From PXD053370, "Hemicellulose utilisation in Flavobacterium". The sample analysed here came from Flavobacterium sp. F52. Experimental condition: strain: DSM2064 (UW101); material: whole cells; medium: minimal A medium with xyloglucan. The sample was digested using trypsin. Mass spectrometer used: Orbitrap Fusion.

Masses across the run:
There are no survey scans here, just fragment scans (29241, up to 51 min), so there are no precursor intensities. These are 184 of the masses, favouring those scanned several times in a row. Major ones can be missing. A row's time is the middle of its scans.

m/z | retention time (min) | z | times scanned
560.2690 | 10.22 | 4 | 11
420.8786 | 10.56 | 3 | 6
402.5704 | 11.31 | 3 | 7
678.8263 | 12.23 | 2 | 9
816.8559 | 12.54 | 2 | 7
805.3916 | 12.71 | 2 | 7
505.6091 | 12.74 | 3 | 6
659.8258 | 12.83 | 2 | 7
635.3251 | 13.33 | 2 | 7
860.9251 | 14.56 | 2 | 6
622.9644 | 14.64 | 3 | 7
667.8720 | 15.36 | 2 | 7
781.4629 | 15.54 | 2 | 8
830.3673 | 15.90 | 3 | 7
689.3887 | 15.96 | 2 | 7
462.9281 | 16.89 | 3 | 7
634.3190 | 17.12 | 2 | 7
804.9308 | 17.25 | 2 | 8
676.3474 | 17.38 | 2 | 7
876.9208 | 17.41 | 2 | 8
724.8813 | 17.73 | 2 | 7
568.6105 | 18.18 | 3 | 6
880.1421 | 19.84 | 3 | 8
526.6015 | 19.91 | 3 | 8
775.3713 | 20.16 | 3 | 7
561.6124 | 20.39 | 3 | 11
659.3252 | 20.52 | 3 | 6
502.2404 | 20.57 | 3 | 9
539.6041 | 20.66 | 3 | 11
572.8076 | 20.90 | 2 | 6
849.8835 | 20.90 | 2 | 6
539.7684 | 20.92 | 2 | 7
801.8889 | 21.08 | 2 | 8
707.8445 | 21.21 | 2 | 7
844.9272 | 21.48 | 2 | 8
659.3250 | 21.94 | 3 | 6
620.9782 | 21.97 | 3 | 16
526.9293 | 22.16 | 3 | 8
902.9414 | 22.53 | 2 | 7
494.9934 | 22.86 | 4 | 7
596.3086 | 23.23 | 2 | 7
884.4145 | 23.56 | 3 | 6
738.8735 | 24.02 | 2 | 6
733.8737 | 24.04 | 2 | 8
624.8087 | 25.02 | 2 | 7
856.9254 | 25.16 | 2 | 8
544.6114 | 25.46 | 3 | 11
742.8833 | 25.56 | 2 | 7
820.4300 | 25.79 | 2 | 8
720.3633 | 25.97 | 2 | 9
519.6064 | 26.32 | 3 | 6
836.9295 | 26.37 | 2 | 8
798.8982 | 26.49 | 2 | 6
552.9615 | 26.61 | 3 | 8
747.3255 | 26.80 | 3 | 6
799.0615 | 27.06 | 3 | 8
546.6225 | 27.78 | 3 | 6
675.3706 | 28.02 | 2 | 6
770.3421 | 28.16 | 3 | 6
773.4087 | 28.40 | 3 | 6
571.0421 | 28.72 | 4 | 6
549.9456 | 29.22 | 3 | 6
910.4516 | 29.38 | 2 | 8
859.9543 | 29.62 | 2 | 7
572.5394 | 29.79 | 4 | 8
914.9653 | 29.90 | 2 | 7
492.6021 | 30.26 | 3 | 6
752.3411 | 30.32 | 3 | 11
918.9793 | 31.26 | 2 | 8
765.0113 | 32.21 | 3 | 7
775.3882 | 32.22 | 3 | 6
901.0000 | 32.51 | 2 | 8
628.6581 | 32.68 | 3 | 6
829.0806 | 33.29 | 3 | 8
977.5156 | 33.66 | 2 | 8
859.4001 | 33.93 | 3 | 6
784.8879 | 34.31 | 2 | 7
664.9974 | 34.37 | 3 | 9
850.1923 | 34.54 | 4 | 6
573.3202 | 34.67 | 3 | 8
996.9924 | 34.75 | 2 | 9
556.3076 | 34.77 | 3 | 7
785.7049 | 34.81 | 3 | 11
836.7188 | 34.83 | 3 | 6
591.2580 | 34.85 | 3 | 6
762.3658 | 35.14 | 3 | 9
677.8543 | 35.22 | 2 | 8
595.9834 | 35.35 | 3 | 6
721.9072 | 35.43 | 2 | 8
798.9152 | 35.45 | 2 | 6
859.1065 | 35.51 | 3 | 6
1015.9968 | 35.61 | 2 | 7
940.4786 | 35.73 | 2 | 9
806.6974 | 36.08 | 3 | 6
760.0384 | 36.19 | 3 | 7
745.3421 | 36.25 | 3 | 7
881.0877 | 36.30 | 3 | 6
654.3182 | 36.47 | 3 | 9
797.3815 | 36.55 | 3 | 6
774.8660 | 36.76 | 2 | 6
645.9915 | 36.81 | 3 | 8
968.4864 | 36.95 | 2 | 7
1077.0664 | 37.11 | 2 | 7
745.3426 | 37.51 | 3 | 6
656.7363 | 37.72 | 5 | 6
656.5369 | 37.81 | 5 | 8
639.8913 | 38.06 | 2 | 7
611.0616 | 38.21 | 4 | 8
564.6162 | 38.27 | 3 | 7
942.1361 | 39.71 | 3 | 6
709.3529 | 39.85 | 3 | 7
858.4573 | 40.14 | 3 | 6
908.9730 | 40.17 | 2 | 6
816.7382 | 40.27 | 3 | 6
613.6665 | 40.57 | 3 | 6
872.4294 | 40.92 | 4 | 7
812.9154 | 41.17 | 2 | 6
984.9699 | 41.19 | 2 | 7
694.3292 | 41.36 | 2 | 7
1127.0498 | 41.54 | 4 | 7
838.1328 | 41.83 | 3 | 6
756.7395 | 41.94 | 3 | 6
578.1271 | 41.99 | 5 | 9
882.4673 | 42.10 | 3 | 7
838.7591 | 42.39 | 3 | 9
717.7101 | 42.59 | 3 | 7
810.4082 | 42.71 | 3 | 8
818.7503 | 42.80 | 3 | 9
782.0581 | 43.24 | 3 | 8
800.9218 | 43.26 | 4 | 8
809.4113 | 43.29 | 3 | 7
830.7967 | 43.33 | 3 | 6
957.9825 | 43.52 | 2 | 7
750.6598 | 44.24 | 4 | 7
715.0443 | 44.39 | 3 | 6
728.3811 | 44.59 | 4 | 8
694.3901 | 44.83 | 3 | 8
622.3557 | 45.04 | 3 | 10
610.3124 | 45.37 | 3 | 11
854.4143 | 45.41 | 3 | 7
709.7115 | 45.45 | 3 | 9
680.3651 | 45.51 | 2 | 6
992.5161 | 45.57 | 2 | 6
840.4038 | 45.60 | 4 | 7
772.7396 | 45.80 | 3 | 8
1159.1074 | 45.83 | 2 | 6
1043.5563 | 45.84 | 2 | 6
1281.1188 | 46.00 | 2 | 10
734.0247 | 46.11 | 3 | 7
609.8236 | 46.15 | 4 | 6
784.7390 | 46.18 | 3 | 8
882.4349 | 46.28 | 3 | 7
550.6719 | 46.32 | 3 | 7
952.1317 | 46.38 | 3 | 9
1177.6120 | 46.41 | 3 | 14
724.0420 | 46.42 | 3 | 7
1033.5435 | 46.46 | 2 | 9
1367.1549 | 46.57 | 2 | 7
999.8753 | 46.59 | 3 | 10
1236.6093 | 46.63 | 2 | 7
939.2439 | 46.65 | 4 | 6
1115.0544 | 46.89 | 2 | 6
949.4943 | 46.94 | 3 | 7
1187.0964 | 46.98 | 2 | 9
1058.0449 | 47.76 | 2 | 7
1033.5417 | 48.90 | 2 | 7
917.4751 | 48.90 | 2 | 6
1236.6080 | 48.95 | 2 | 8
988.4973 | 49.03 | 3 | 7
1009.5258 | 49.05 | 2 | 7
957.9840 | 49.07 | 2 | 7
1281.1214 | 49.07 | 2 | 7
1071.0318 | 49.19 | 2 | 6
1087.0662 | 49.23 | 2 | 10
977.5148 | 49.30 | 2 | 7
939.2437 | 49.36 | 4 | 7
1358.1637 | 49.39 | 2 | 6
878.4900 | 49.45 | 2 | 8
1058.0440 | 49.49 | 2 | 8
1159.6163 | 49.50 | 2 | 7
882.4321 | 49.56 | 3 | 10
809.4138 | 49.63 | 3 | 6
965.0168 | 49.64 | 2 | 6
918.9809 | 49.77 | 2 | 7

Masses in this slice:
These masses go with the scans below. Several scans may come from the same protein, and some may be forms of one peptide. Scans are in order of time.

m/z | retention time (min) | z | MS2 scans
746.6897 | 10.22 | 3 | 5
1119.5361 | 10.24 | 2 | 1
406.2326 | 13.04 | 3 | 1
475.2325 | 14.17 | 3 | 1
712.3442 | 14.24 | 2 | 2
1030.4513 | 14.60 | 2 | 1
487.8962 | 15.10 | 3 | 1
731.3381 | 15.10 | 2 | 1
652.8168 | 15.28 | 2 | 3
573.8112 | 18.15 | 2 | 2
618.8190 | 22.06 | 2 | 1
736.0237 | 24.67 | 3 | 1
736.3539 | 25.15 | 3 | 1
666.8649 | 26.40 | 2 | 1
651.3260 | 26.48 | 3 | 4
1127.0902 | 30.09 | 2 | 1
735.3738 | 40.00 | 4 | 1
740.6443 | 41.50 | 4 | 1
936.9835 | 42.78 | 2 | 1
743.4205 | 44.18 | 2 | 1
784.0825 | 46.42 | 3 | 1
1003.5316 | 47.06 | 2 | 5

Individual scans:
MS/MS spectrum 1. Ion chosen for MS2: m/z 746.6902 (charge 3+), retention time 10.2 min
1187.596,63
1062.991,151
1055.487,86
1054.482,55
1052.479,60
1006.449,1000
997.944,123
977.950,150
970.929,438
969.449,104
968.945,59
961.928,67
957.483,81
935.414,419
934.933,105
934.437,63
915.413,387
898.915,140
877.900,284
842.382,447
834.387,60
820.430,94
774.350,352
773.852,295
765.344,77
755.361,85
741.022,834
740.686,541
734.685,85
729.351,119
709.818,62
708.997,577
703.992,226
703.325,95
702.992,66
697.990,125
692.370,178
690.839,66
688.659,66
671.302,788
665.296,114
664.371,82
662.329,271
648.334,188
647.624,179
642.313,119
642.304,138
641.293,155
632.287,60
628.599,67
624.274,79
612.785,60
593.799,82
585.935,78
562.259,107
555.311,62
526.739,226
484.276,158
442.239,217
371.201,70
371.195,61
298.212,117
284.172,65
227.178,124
Rank 1: ILAADAHGAHGTAHGESAEASHK
How sure: 99%
Other contenders: none in contention
Labelled peaks:
227.178 b2
284.172 y2
298.212 b3
371.201 y3
442.239 y4
484.276 b5
526.739 y10^2
555.311 b6
562.259 y11^2
593.799 b13^2
612.785 y12^2
632.287 y13-H2O^2
641.293 y13^2
642.313 y6
647.624 y20^3
662.329 b14^2
664.371 a7
671.302 y21^3
690.839 b15^2
692.370 b7
708.997 y22^3
709.818 y14^2
729.351 y7
740.686 p-H2O^3
741.022 p-NH3^3
755.361 b16^2
765.344 y16-NH3^2
773.852 y16^2
774.350 y16^2 iso1
820.430 b9
834.387 b18^2
842.382 y17^2
877.900 y18^2
898.915 b19^2
915.413 y9
934.437 b20^2
934.933 b20^2 iso1
935.414 y19^2
957.483 b10
961.928 y20-H2O^2
968.945 b21-H2O^2
969.449 b21-H2O^2 iso1
970.929 y20^2
977.950 b21^2
997.944 y21-NH3^2
1006.449 y21^2
1052.479 y10
1054.482 y22-NH3^2
1062.991 y22^2

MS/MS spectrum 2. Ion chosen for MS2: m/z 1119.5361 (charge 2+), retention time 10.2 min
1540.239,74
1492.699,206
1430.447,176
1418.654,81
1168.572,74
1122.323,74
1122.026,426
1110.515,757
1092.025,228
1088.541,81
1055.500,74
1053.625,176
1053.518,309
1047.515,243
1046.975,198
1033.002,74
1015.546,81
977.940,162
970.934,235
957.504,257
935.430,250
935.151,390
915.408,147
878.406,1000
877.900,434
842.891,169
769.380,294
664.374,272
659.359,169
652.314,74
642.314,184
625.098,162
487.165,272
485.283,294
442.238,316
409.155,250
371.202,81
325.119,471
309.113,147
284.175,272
The same neutral mass as scan 1, in a different charge state and at about the same time. The peaks in common include scan 1's y2, y3, y4, y6, y9, y18^2, y19^2 and y20^2.
Rank 1: ILAADAHGAHGTAHGESAEASHK
How sure: 90%
Other contenders: none in contention
Labelled peaks:
284.175 y2
371.202 y3
442.238 y4
642.314 y6
877.900 y18^2
915.408 y9
935.430 y19^2
957.504 b10
970.934 y20^2
977.940 b21^2
1110.515 p-H2O^2
1168.572 b13-H2O
1418.654 y14

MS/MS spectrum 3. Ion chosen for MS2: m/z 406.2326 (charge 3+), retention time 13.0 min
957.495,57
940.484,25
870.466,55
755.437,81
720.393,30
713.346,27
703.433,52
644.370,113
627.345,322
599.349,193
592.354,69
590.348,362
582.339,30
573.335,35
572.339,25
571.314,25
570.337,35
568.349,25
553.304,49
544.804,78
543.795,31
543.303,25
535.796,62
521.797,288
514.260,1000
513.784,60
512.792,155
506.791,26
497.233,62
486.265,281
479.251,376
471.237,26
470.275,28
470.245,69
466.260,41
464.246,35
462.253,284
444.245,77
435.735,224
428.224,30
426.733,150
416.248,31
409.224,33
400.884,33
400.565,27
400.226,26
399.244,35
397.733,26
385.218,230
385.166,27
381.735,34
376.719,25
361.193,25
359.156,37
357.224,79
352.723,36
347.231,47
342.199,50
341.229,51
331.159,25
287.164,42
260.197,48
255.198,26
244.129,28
Rank 1: RVEEIKDSIK
How sure: 99%
Other contenders: none in contention
Labelled peaks:
244.129 int(KD)
260.197 y2
287.164 y5-NH3^2
331.159 int(KDS)
347.231 y3
357.224 a3
385.218 b3
400.226 p-H2O^3
426.733 b7-H2O^2
435.735 b7^2
444.245 y4-H2O
462.253 y4
470.245 b8-H2O^2
479.251 b8^2
486.265 a4
497.233 b4-NH3
514.260 b4
521.797 y9-H2O^2
535.796 b9^2
572.339 y5-H2O
590.348 y5
599.349 a5
627.345 b5
703.433 y6
755.437 b6
870.466 b7
957.495 b8

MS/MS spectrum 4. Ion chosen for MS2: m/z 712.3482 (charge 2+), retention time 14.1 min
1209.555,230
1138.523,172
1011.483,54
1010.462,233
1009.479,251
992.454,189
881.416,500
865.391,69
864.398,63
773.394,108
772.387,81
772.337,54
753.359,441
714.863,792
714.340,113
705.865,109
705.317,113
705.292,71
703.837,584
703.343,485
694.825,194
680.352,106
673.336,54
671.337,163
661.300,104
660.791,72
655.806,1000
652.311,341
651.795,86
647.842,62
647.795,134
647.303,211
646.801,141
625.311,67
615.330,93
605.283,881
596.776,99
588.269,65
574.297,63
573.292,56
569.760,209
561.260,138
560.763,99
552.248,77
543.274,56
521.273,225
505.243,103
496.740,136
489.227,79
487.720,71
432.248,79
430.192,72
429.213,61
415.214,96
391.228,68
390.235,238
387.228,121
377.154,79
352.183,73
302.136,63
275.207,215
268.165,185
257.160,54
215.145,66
Rank 1: LTAEQQTMMDKK
How sure: 99%
Other contenders: none in contention
Labelled peaks:
268.165 b3-H2O
275.207 y2
302.136 int(TAE)
390.235 y3
415.214 b4
430.192 int(TAEQ)
505.243 y8^2
521.273 y4
543.274 b5
560.763 y9-H2O^2
561.260 y9-NH3^2
569.760 y9^2
596.776 y10-NH3^2
605.283 y10^2
646.801 y11-H2O^2
647.303 y11-NH3^2
652.311 y5
655.806 y11^2
671.337 b6
703.343 p-H2O^2
703.837 p-NH3^2
753.359 y6
772.387 b7
864.398 y7-NH3
881.416 y7
992.454 y8-NH3
1009.479 y8
1138.523 y9
1209.555 y10

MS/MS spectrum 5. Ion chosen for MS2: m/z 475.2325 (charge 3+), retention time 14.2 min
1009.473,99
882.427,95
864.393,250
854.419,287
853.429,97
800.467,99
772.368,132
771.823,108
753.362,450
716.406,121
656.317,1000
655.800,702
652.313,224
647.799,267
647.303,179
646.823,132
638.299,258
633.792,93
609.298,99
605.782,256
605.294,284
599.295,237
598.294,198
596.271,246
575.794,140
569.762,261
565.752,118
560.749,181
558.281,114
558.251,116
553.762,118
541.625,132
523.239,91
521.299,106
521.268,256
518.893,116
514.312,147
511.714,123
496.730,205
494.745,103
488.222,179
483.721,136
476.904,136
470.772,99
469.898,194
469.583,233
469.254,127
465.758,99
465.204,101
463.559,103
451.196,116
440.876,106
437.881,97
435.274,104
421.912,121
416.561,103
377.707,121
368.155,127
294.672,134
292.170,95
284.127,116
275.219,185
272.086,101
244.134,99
Same neutral mass as scan 4, in a different charge state and at about the same time. Shared peaks include that scan's y4, y5, y6, y8, y9^2, y10^2 and y11^2.
Rank 1: LTAEQQTMMDKK
How sure: 99%
Other contenders: none in contention
Labelled peaks:
496.730 y8-NH3^2
521.268 y4
560.749 y9-H2O^2
569.762 y9^2
596.271 y10-H2O^2
605.294 y10^2
647.303 y11-NH3^2
647.799 y11-NH3^2 iso1
652.313 y5
655.800 y11^2
753.362 y6
772.368 b7
864.393 y7-NH3
1009.473 y8

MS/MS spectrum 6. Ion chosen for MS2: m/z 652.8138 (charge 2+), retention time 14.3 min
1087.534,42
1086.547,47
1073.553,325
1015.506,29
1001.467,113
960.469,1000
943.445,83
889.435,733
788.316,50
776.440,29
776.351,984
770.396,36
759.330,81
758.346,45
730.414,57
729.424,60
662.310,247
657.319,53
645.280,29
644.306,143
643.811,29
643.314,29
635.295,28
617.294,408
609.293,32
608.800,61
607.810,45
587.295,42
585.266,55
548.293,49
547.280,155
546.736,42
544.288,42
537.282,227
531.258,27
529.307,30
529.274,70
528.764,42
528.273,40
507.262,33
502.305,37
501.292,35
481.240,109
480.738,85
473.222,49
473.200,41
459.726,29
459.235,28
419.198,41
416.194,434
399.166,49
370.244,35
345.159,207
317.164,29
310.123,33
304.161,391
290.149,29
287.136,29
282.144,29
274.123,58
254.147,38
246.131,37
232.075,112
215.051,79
Rank 1: AC[+57.0215]LAINDKDER
How sure: 99%
Other contenders: none in contention
Labelled peaks:
232.075 b2
274.123 int(C[+57.0215]L)
287.136 y2-NH3
304.161 y2
317.164 a3
345.159 b3
416.194 b4
473.200 int(NDKD)
480.738 y8^2
528.273 y9-H2O^2
528.764 y9-NH3^2
529.274 b5
537.282 y9^2
547.280 y4
617.294 y10^2
643.314 b6
643.811 p-H2O^2
644.306 p-NH3^2
645.280 y5-NH3
662.310 y5
758.346 b7
759.330 y6-NH3
776.351 y6
889.435 y7
943.445 y8-NH3
960.469 y8
1001.467 b9
1073.553 y9

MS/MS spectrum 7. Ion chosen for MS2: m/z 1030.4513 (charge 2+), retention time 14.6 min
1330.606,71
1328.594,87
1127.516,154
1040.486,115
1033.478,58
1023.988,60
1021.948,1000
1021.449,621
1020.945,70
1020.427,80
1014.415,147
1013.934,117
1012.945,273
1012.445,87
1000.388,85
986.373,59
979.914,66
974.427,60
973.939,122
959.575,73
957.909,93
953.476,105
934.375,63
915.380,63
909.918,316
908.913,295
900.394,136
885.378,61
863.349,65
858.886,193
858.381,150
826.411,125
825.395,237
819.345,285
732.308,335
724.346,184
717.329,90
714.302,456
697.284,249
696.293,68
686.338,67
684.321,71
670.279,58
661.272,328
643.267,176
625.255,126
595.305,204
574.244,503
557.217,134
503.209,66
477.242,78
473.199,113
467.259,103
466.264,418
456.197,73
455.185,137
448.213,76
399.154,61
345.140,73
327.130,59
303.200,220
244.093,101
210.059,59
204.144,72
Rank 1: NETQTSASNSSQTEEYVGK
How sure: 99%
Other contenders: none in contention
Labelled peaks:
244.093 b2
303.200 y3
327.130 b3-H2O
345.140 b3
455.185 b4-H2O
466.264 y4
473.199 b4
557.217 b5-NH3
574.244 b5
595.305 y5
643.267 b6-H2O
661.272 b6
714.302 b7-H2O
724.346 y6
732.308 b7
819.345 b8
825.395 y7
858.381 y16^2
858.886 y16^2 iso1
900.394 y17-NH3^2
908.913 y17^2
915.380 b9-H2O
1020.427 b10
1021.449 p-H2O^2
1021.948 p-NH3^2
1040.486 y9
1127.516 y10
1328.594 y12

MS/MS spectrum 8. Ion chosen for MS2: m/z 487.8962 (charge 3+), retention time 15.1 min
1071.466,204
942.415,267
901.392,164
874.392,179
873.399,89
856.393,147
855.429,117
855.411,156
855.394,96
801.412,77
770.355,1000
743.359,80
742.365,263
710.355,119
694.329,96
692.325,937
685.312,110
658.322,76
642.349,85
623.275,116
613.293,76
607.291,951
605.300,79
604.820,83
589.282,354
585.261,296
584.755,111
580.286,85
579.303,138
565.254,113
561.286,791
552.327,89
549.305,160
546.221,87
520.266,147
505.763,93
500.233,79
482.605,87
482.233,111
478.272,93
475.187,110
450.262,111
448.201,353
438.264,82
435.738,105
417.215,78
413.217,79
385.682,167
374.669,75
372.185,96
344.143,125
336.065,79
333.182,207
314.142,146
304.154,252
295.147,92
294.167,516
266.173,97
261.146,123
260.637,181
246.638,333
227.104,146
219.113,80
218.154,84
Rank 1: RHPESYMLDDAK
How sure: 70%
Other contenders: RHPESYMIDDAK - 30%
The sequence fits with Ile and with Leu.
Labelled peaks (best match):
218.154 y2
227.104 int(PE)
260.637 b4^2
266.173 a2
294.167 b2
295.147 b5-H2O^2
304.154 b5^2
333.182 y3
344.143 int(LDD)
385.682 b6^2
448.201 y4
475.187 int(MLDD)
520.266 b4
561.286 y5
565.254 b9^2
584.755 y10^2
589.282 b5-H2O
607.291 b5
692.325 y6
742.365 a6
770.355 b6
855.394 y7
873.399 a7
901.392 b7
942.415 y8
1071.466 y9

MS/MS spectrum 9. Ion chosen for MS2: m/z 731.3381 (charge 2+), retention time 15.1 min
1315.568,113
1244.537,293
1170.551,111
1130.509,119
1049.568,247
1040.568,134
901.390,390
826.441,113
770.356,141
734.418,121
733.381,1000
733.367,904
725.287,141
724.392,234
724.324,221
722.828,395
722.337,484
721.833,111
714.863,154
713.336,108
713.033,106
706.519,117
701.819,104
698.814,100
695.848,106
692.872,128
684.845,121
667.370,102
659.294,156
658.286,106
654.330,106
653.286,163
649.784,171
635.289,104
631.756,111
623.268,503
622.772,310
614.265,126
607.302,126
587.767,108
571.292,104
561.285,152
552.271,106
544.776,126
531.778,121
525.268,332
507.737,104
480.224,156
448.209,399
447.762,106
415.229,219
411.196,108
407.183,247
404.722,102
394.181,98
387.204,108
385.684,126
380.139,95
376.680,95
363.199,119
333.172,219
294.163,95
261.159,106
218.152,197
Rank 1: RHPESYMLDDAK
How sure: 70%
Other contenders: RHPESYMIDDAK - 30%
The sequence fits with Ile and with Leu.
Labelled peaks (best match):
218.152 y2
294.163 b2
333.172 y3
376.680 b6-H2O^2
385.684 b6^2
448.209 y4
507.737 b8^2
561.285 y5
607.302 b5
614.265 b10-NH3^2
622.772 b10^2
649.784 b11-NH3^2
653.286 y11^2
658.286 b11^2
722.337 p-H2O^2
722.828 p-NH3^2
770.356 b6
901.390 b7
1244.537 b10
1315.568 b11

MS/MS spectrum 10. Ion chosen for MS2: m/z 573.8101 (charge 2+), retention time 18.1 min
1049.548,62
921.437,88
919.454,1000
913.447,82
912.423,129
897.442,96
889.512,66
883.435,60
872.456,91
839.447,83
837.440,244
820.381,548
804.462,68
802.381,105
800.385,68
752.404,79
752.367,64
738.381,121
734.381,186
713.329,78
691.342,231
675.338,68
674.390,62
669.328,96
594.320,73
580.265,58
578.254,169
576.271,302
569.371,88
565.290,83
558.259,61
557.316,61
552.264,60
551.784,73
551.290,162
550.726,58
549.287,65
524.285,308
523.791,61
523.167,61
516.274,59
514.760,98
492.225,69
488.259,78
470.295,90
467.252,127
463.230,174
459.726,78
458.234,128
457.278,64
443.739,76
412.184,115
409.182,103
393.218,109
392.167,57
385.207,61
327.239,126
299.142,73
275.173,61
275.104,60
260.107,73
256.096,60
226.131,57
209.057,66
Rank 1: VKVEIDGMQK
How sure: 99%
Other contenders: none in contention
Labelled peaks:
275.173 y2
327.239 b3
463.230 y4
470.295 int(KVEI)
524.285 y9^2
565.290 p-NH3^2
569.371 b5
578.254 y5
691.342 y6
802.381 y7-H2O
820.381 y7
872.456 b8
919.454 y8

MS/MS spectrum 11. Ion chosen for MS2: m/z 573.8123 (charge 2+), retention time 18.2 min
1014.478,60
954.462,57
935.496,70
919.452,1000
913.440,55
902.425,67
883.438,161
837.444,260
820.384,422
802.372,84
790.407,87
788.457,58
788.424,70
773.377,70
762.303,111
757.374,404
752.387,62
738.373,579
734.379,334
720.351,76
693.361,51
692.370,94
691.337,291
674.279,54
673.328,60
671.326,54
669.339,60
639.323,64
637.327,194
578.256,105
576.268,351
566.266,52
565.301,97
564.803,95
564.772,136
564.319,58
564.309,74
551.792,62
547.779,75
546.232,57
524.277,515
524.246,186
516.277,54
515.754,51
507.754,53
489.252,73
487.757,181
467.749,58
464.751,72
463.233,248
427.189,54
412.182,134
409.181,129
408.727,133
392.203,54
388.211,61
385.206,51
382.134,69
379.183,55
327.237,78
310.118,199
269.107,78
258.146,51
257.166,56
The same precursor as scan 10 and at about the same time. Shared peaks include that scan's b3, y4, y5, y6, y7, y8 and y9^2.
Rank 1: VKVEIDGMQK
How sure: 99%
Other contenders: none in contention
Labelled peaks:
258.146 y2-NH3
327.237 b3
463.233 y4
524.277 y9^2
564.803 p-H2O^2
565.301 p-NH3^2
578.256 y5
673.328 y6-H2O
691.337 y6
802.372 y7-H2O
820.384 y7
902.425 y8-NH3
919.452 y8

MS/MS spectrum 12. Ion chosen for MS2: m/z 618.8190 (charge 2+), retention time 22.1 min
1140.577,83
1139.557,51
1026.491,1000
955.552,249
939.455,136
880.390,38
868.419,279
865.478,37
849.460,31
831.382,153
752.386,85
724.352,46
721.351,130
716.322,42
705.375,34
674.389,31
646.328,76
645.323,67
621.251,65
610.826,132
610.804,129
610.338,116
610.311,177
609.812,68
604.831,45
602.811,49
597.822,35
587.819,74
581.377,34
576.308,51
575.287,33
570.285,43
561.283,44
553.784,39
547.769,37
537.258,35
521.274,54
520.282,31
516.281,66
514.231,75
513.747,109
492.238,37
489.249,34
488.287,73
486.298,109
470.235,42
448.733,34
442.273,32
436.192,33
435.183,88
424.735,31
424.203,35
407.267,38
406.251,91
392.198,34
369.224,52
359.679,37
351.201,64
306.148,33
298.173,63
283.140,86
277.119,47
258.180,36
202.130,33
Rank 1: PISAFEADMKK
How sure: 99%
Other contenders: none in contention
Labelled peaks:
258.180 y2-NH3
277.119 int(FE)
298.173 b3
351.201 b4-H2O
406.251 y3
435.183 int(SAFE)
470.235 y8^2
488.287 a5
513.747 y9^2
516.281 b5
521.274 y4
537.258 b10-NH3^2
561.283 y10-H2O^2
570.285 y10^2
575.287 y5-NH3
609.812 p-H2O^2
610.311 p-NH3^2
645.323 b6
721.351 y6
831.382 b8
868.419 y7
939.455 y8
1026.491 y9
1139.557 y10

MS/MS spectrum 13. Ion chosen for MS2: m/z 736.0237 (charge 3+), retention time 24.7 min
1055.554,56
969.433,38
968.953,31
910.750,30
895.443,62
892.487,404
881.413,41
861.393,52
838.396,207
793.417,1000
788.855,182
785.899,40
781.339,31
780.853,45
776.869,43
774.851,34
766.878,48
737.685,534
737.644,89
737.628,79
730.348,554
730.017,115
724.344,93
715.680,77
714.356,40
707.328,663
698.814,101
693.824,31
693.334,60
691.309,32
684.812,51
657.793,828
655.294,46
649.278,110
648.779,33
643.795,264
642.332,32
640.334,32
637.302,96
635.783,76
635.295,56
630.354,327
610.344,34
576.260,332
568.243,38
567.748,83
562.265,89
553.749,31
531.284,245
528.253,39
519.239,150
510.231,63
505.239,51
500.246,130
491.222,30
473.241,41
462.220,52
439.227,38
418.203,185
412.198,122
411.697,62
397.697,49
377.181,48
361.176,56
Rank 1: RDVEHANTNNYVYVIGADR
How sure: 99%
Other contenders: none in contention
Labelled peaks:
361.176 y3
377.181 int(NYV)
411.697 b7^2
418.203 y4
462.220 b8^2
491.222 int(NNYV)
500.246 b4
510.231 b9-H2O^2
519.239 b9^2
531.284 y5
567.748 b10-NH3^2
576.260 b10^2
630.354 y6
637.302 b5
642.332 y11^2
648.779 b11-H2O^2
649.278 b11-NH3^2
657.793 b11^2
691.309 b6-NH3
698.814 b12-NH3^2
707.328 b12^2
730.017 p-H2O^3
730.348 p-NH3^3
776.869 y14-NH3^2
788.855 b13^2
793.417 y7
838.396 b14^2
892.487 y8
1055.554 y9

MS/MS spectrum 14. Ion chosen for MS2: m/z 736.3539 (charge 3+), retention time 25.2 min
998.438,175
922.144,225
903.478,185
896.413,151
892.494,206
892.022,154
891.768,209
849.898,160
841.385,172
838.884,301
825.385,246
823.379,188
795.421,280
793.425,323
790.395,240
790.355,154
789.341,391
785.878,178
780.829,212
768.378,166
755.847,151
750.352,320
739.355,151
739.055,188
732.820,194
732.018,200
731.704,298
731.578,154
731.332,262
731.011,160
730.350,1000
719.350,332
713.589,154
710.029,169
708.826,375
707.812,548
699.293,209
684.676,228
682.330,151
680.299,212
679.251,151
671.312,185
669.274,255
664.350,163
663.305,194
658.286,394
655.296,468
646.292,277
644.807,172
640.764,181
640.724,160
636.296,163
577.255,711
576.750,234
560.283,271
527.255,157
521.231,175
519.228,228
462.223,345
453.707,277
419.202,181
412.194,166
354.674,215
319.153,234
Rank 1: RDVEHAN[+0.9840]TNNYVYVIGADR
How sure: 35%
Other contenders: RDVEHANTN[+0.9840]NYVYVIGADR - 15%; RDVEHANTNN[+0.9840]YVYVIGADR - 5%; none of these - 45%
The doubt is over which residue is modified.
Labelled peaks (best match):
319.153 b5^2
354.674 b6^2
412.194 b7^2
453.707 b8-H2O^2
576.750 b10^2
658.286 b11^2
707.812 b12^2
730.350 p-H2O^3
750.352 y13^2
780.829 b13-NH3^2
785.878 y14^2
789.341 b13^2
793.425 y7
823.379 b7
838.884 b14^2
892.494 y8

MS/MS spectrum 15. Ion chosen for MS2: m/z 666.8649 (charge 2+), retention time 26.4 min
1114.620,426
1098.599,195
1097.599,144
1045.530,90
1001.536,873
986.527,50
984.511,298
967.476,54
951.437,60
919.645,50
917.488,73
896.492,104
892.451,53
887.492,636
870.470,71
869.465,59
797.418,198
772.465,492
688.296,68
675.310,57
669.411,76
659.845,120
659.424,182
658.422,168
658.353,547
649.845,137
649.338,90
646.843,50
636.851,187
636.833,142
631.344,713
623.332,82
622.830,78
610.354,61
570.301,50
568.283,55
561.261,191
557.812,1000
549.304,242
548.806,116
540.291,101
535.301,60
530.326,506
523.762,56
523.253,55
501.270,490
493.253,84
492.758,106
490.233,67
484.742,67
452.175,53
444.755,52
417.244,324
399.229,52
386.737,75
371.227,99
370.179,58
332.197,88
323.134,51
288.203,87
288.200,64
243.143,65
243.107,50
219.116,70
Rank 1: AFLNDNKIEIR
How sure: 99%
Other contenders: none in contention
Labelled peaks:
243.143 int(NK)
288.203 y2
332.197 b3
371.227 int(KIE)
386.737 y6^2
399.229 y3-H2O
417.244 y3
492.758 y8-NH3^2
501.270 y8^2
530.326 y4
548.806 y9-H2O^2
549.304 y9-NH3^2
557.812 y9^2
561.261 b5
622.830 y10-NH3^2
623.332 y10-NH3^2 iso1
631.344 y10^2
658.353 p-NH3^2
658.422 y5
675.310 b6
772.465 y6
870.470 y7-NH3
887.492 y7
984.511 y8-NH3
1001.536 y8
1045.530 b9
1097.599 y9-NH3
1098.599 y9-NH3 iso1
1114.620 y9

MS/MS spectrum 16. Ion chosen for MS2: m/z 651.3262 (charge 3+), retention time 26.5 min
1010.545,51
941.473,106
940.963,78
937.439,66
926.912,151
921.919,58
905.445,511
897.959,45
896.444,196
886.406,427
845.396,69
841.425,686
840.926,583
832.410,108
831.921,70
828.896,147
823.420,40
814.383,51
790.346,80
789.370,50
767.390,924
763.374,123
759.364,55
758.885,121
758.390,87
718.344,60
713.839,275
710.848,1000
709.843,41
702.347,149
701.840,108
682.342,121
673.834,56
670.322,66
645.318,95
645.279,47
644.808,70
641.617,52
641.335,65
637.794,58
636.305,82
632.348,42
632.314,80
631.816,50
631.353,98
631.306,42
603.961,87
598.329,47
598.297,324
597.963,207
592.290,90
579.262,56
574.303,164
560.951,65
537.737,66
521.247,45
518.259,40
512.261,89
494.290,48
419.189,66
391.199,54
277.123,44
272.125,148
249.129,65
Rank 1: AAEFLGTDHHEIHFTVK
How sure: 99%
Other contenders: none in contention
Labelled peaks:
272.125 b3
419.189 b4
494.290 y4
560.951 y14^3
574.303 y9^2
631.353 y5
631.816 y10^2
645.318 p-H2O^3
673.834 y11-NH3^2
682.342 y11^2
701.840 y12-H2O^2
702.347 y12-H2O^2 iso1
710.848 y12^2
758.390 y13-H2O^2
758.885 y13-NH3^2
767.390 y13^2
831.921 y14-H2O^2
832.410 y14-NH3^2
840.926 y14^2
841.425 y14^2 iso1
896.444 y15-H2O^2
905.445 y15^2
940.963 y16^2
1010.545 y8

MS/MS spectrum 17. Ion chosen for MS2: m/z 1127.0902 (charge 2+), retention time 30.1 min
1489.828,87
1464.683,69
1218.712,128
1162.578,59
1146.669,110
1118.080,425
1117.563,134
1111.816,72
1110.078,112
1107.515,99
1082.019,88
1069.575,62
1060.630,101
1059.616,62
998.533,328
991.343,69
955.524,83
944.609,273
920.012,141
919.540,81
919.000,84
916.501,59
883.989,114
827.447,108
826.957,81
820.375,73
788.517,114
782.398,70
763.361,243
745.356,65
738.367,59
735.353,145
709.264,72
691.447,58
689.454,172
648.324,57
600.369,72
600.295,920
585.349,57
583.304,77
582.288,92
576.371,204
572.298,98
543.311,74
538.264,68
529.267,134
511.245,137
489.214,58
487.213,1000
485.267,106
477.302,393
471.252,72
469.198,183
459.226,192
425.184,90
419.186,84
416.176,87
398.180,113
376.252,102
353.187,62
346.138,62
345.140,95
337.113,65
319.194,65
Rank 1: DAASAAIYGSQASN[+0.9840]GVVLVTTKK picked at isotope +1
How sure: 90%
Other contenders: none in contention
Labelled peaks:
345.140 b4
376.252 y3
416.176 b5
469.198 b6-H2O
477.302 y4
487.213 b6
572.298 a7
576.371 y5
582.288 b7-H2O
600.295 b7
689.454 y6
745.356 b8-H2O
763.361 b8
788.517 y7
820.375 b9
919.000 y18^2
944.609 y9
1118.080 p-NH3^2
1146.669 y11
1489.828 y15

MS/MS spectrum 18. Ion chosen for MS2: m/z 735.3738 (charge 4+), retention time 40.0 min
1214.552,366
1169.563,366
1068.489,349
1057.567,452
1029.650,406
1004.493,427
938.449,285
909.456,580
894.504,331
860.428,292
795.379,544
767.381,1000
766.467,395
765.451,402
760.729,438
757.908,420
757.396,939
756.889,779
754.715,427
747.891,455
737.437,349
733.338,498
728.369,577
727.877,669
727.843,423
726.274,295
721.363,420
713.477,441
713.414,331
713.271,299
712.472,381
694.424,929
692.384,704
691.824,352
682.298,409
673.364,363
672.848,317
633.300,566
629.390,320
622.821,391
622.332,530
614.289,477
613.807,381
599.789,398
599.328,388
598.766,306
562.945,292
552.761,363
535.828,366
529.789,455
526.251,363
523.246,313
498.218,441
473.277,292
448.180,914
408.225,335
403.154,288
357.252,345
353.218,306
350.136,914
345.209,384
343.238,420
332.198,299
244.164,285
Rank 1: VIFANDPHIGFSQPATWYEAHIVTPK
How sure: 90%
Other contenders: none in contention
Labelled peaks:
244.164 y2
332.198 int(IFA)
345.209 y3
448.180 int(FAND)
613.807 y10-NH3^2
622.332 y10^2
672.848 y11^2
694.424 y6
747.891 y13-H2O^2
756.889 y13^2
757.396 b7
765.451 y7
860.428 y23^3
894.504 y8
909.456 y24^3
1057.567 y9

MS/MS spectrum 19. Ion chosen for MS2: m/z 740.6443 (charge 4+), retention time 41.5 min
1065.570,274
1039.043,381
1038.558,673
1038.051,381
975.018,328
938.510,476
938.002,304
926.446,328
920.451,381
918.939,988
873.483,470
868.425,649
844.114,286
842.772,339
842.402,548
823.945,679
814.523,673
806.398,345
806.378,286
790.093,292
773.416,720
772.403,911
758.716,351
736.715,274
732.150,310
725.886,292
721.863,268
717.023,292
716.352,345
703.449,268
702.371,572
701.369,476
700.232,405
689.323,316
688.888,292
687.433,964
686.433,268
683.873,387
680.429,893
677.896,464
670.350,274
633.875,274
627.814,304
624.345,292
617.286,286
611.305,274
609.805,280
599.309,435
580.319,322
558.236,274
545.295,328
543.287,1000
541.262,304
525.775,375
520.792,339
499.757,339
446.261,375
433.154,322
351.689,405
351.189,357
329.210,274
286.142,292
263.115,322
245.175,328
Rank 1: RLLGFVKPNVTEYEVEAELAHEFIR
How sure: 90%
Other contenders: none in contention
Labelled peaks:
351.189 y5^2
541.262 int(PNVTE)
543.287 y9^2
677.896 b12^2
686.433 b6
701.369 y5
721.863 y12^2
758.716 y19^3
772.403 y6
814.523 b7
823.945 b14^2
873.483 b15^2
938.002 b16^2
938.510 b16^2 iso1
1038.051 b18^2
1038.558 b18^2 iso1

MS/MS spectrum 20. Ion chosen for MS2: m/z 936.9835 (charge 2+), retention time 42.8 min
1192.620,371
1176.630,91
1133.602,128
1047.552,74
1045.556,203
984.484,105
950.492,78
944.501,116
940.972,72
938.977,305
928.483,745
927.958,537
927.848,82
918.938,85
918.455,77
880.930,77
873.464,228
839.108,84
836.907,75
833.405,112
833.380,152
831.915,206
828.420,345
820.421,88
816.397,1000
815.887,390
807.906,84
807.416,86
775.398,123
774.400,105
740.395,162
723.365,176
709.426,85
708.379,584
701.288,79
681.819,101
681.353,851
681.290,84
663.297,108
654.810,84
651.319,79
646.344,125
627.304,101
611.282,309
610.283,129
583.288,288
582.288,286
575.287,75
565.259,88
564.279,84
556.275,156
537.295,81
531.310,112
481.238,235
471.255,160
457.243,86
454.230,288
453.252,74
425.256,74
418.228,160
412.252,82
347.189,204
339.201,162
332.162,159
Rank 1: no reliable match

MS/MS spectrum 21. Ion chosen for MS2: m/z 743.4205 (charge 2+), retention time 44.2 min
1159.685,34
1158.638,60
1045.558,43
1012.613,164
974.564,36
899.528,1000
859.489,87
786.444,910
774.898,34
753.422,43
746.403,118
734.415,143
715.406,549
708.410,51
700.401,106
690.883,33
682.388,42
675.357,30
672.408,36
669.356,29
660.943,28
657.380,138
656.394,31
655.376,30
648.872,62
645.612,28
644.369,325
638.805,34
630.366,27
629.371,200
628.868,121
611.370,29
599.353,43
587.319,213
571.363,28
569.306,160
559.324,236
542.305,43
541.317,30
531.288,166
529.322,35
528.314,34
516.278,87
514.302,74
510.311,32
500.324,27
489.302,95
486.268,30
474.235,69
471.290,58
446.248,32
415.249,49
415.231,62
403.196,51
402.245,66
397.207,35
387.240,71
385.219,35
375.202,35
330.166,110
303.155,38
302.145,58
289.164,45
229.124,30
Rank 1: ATGPFILAALELNR
How sure: 70%
Other contenders: ATGPFILAAIELNR - 30%
The sequence fits with Ile and with Leu.
Labelled peaks (best match):
289.164 y2
385.219 y3-NH3
402.245 y3
403.196 int(TGPF)
415.231 int(GPFI)
474.235 b5
531.288 y4
559.324 a6
569.306 b6-H2O
587.319 b6
628.868 y11^2
644.369 y5
648.872 y12-NH3^2
657.380 y12^2
672.408 a7
682.388 b7-H2O
700.401 b7
715.406 y6
734.415 p-H2O^2
753.422 b8-H2O
786.444 y7
899.528 y8
1012.613 y9
1159.685 y10

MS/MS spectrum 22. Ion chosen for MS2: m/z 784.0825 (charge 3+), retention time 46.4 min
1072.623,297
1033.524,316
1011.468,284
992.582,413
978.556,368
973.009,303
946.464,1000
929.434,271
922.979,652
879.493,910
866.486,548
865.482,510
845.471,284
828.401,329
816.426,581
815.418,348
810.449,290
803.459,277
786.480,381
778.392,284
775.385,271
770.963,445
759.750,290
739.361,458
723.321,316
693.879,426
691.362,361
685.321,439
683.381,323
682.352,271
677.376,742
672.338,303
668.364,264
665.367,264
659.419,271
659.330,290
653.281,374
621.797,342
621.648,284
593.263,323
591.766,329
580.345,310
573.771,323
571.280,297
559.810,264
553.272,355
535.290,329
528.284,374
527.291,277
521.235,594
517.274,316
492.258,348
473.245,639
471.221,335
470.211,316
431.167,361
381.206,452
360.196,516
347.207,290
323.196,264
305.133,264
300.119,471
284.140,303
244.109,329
Rank 1: IQFTPDLMPSDILGTSIFNLK
How sure: 60%
Other contenders: none of these - 40%
Labelled peaks:
300.119 int(PSD)
473.245 b4-NH3
685.321 b6-NH3
693.879 y13-H2O^2
815.418 b7
816.426 y15-NH3^2
879.493 y8
929.434 b8-NH3
946.464 b8
973.009 y18-NH3^2
992.582 y9

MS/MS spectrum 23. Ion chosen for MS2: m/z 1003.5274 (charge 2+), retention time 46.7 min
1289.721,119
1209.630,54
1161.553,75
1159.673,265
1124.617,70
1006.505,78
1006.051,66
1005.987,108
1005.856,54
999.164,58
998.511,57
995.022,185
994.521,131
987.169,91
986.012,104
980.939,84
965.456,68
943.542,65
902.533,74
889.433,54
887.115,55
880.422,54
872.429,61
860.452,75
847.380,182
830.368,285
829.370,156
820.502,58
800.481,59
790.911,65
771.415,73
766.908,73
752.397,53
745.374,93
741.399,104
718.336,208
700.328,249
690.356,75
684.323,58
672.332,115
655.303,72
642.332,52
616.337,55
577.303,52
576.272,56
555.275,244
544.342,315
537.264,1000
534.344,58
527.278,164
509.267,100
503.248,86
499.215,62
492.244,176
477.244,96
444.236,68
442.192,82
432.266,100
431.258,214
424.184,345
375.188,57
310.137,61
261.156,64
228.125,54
Rank 1: EPTNLYEPIEYILGLGGK
How sure: 90%
Other contenders: none in contention
Labelled peaks:
261.156 y3
310.137 b3-H2O
424.184 b4-H2O
431.258 y5
442.192 b4
492.244 int(TNLY)
503.248 int(LYEP)
527.278 a5
537.264 b5-H2O
544.342 y6
555.275 b5
700.328 b6-H2O
718.336 b6
820.502 y8
829.370 b7-H2O
830.368 b7-NH3
847.380 b7
994.521 p-H2O^2
995.022 p-NH3^2
1159.673 y11

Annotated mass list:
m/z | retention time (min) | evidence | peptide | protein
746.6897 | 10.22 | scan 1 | ILAADAHGAHGTAHGESAEASHK | -
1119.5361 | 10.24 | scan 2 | ILAADAHGAHGTAHGESAEASHK | -
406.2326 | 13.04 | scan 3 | RVEEIKDSIK | -
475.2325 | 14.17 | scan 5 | LTAEQQTMMDKK | -
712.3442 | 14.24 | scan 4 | LTAEQQTMMDKK | -
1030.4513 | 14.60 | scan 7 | NETQTSASNSSQTEEYVGK | -
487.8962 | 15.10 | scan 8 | RHPESYMLDDAK (I or L uncertain) | Unsaturated rhamnogalacturonyl hydrolase YteR (A0AAC9GJF1)
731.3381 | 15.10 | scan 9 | RHPESYMLDDAK (I or L uncertain) | Unsaturated rhamnogalacturonyl hydrolase YteR (A0AAC9GJF1)
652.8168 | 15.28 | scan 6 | AC[+57.0215]LAINDKDER | -
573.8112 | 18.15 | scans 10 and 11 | VKVEIDGMQK | -
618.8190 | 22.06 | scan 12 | PISAFEADMKK | Amino acid permease (A0A444W0W0)
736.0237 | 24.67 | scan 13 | RDVEHANTNNYVYVIGADR | -
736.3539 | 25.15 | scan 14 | RDVEHAN[+0.9840]TNNYVYVIGADR (only a guess) | -
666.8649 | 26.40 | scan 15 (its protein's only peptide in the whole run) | AFLNDNKIEIR | Lipoprotein (A0A444VUH0) (rests on one peptide)
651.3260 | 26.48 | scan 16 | AAEFLGTDHHEIHFTVK | -
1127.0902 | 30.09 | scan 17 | DAASAAIYGSQASN[+0.9840]GVVLVTTKK picked at isotope +1 | -
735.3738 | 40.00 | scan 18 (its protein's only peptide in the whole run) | VIFANDPHIGFSQPATWYEAHIVTPK | Penicillin amidase (A0ABY0M6V0) (rests on one peptide)
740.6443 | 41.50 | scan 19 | RLLGFVKPNVTEYEVEAELAHEFIR | -
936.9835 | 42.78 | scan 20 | not assigned | -
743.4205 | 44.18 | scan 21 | ATGPFILAALELNR (I or L uncertain) | Unsaturated rhamnogalacturonyl hydrolase YteR (A0AAC9GJF1)
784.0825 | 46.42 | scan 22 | IQFTPDLMPSDILGTSIFNLK (uncertain) | MoxR-like ATPase (A0ABY0LNV8), if the peptide is right
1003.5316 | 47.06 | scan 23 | EPTNLYEPIEYILGLGGK | -

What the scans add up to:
- Scans 8, 9 and 21: 2 peptides of Unsaturated rhamnogalacturonyl hydrolase YteR (yteR_2, A0AAC9GJF1, Flavobacterium anhuiense). These scans cover residues 54-65 and 394-407 of its 407 residues.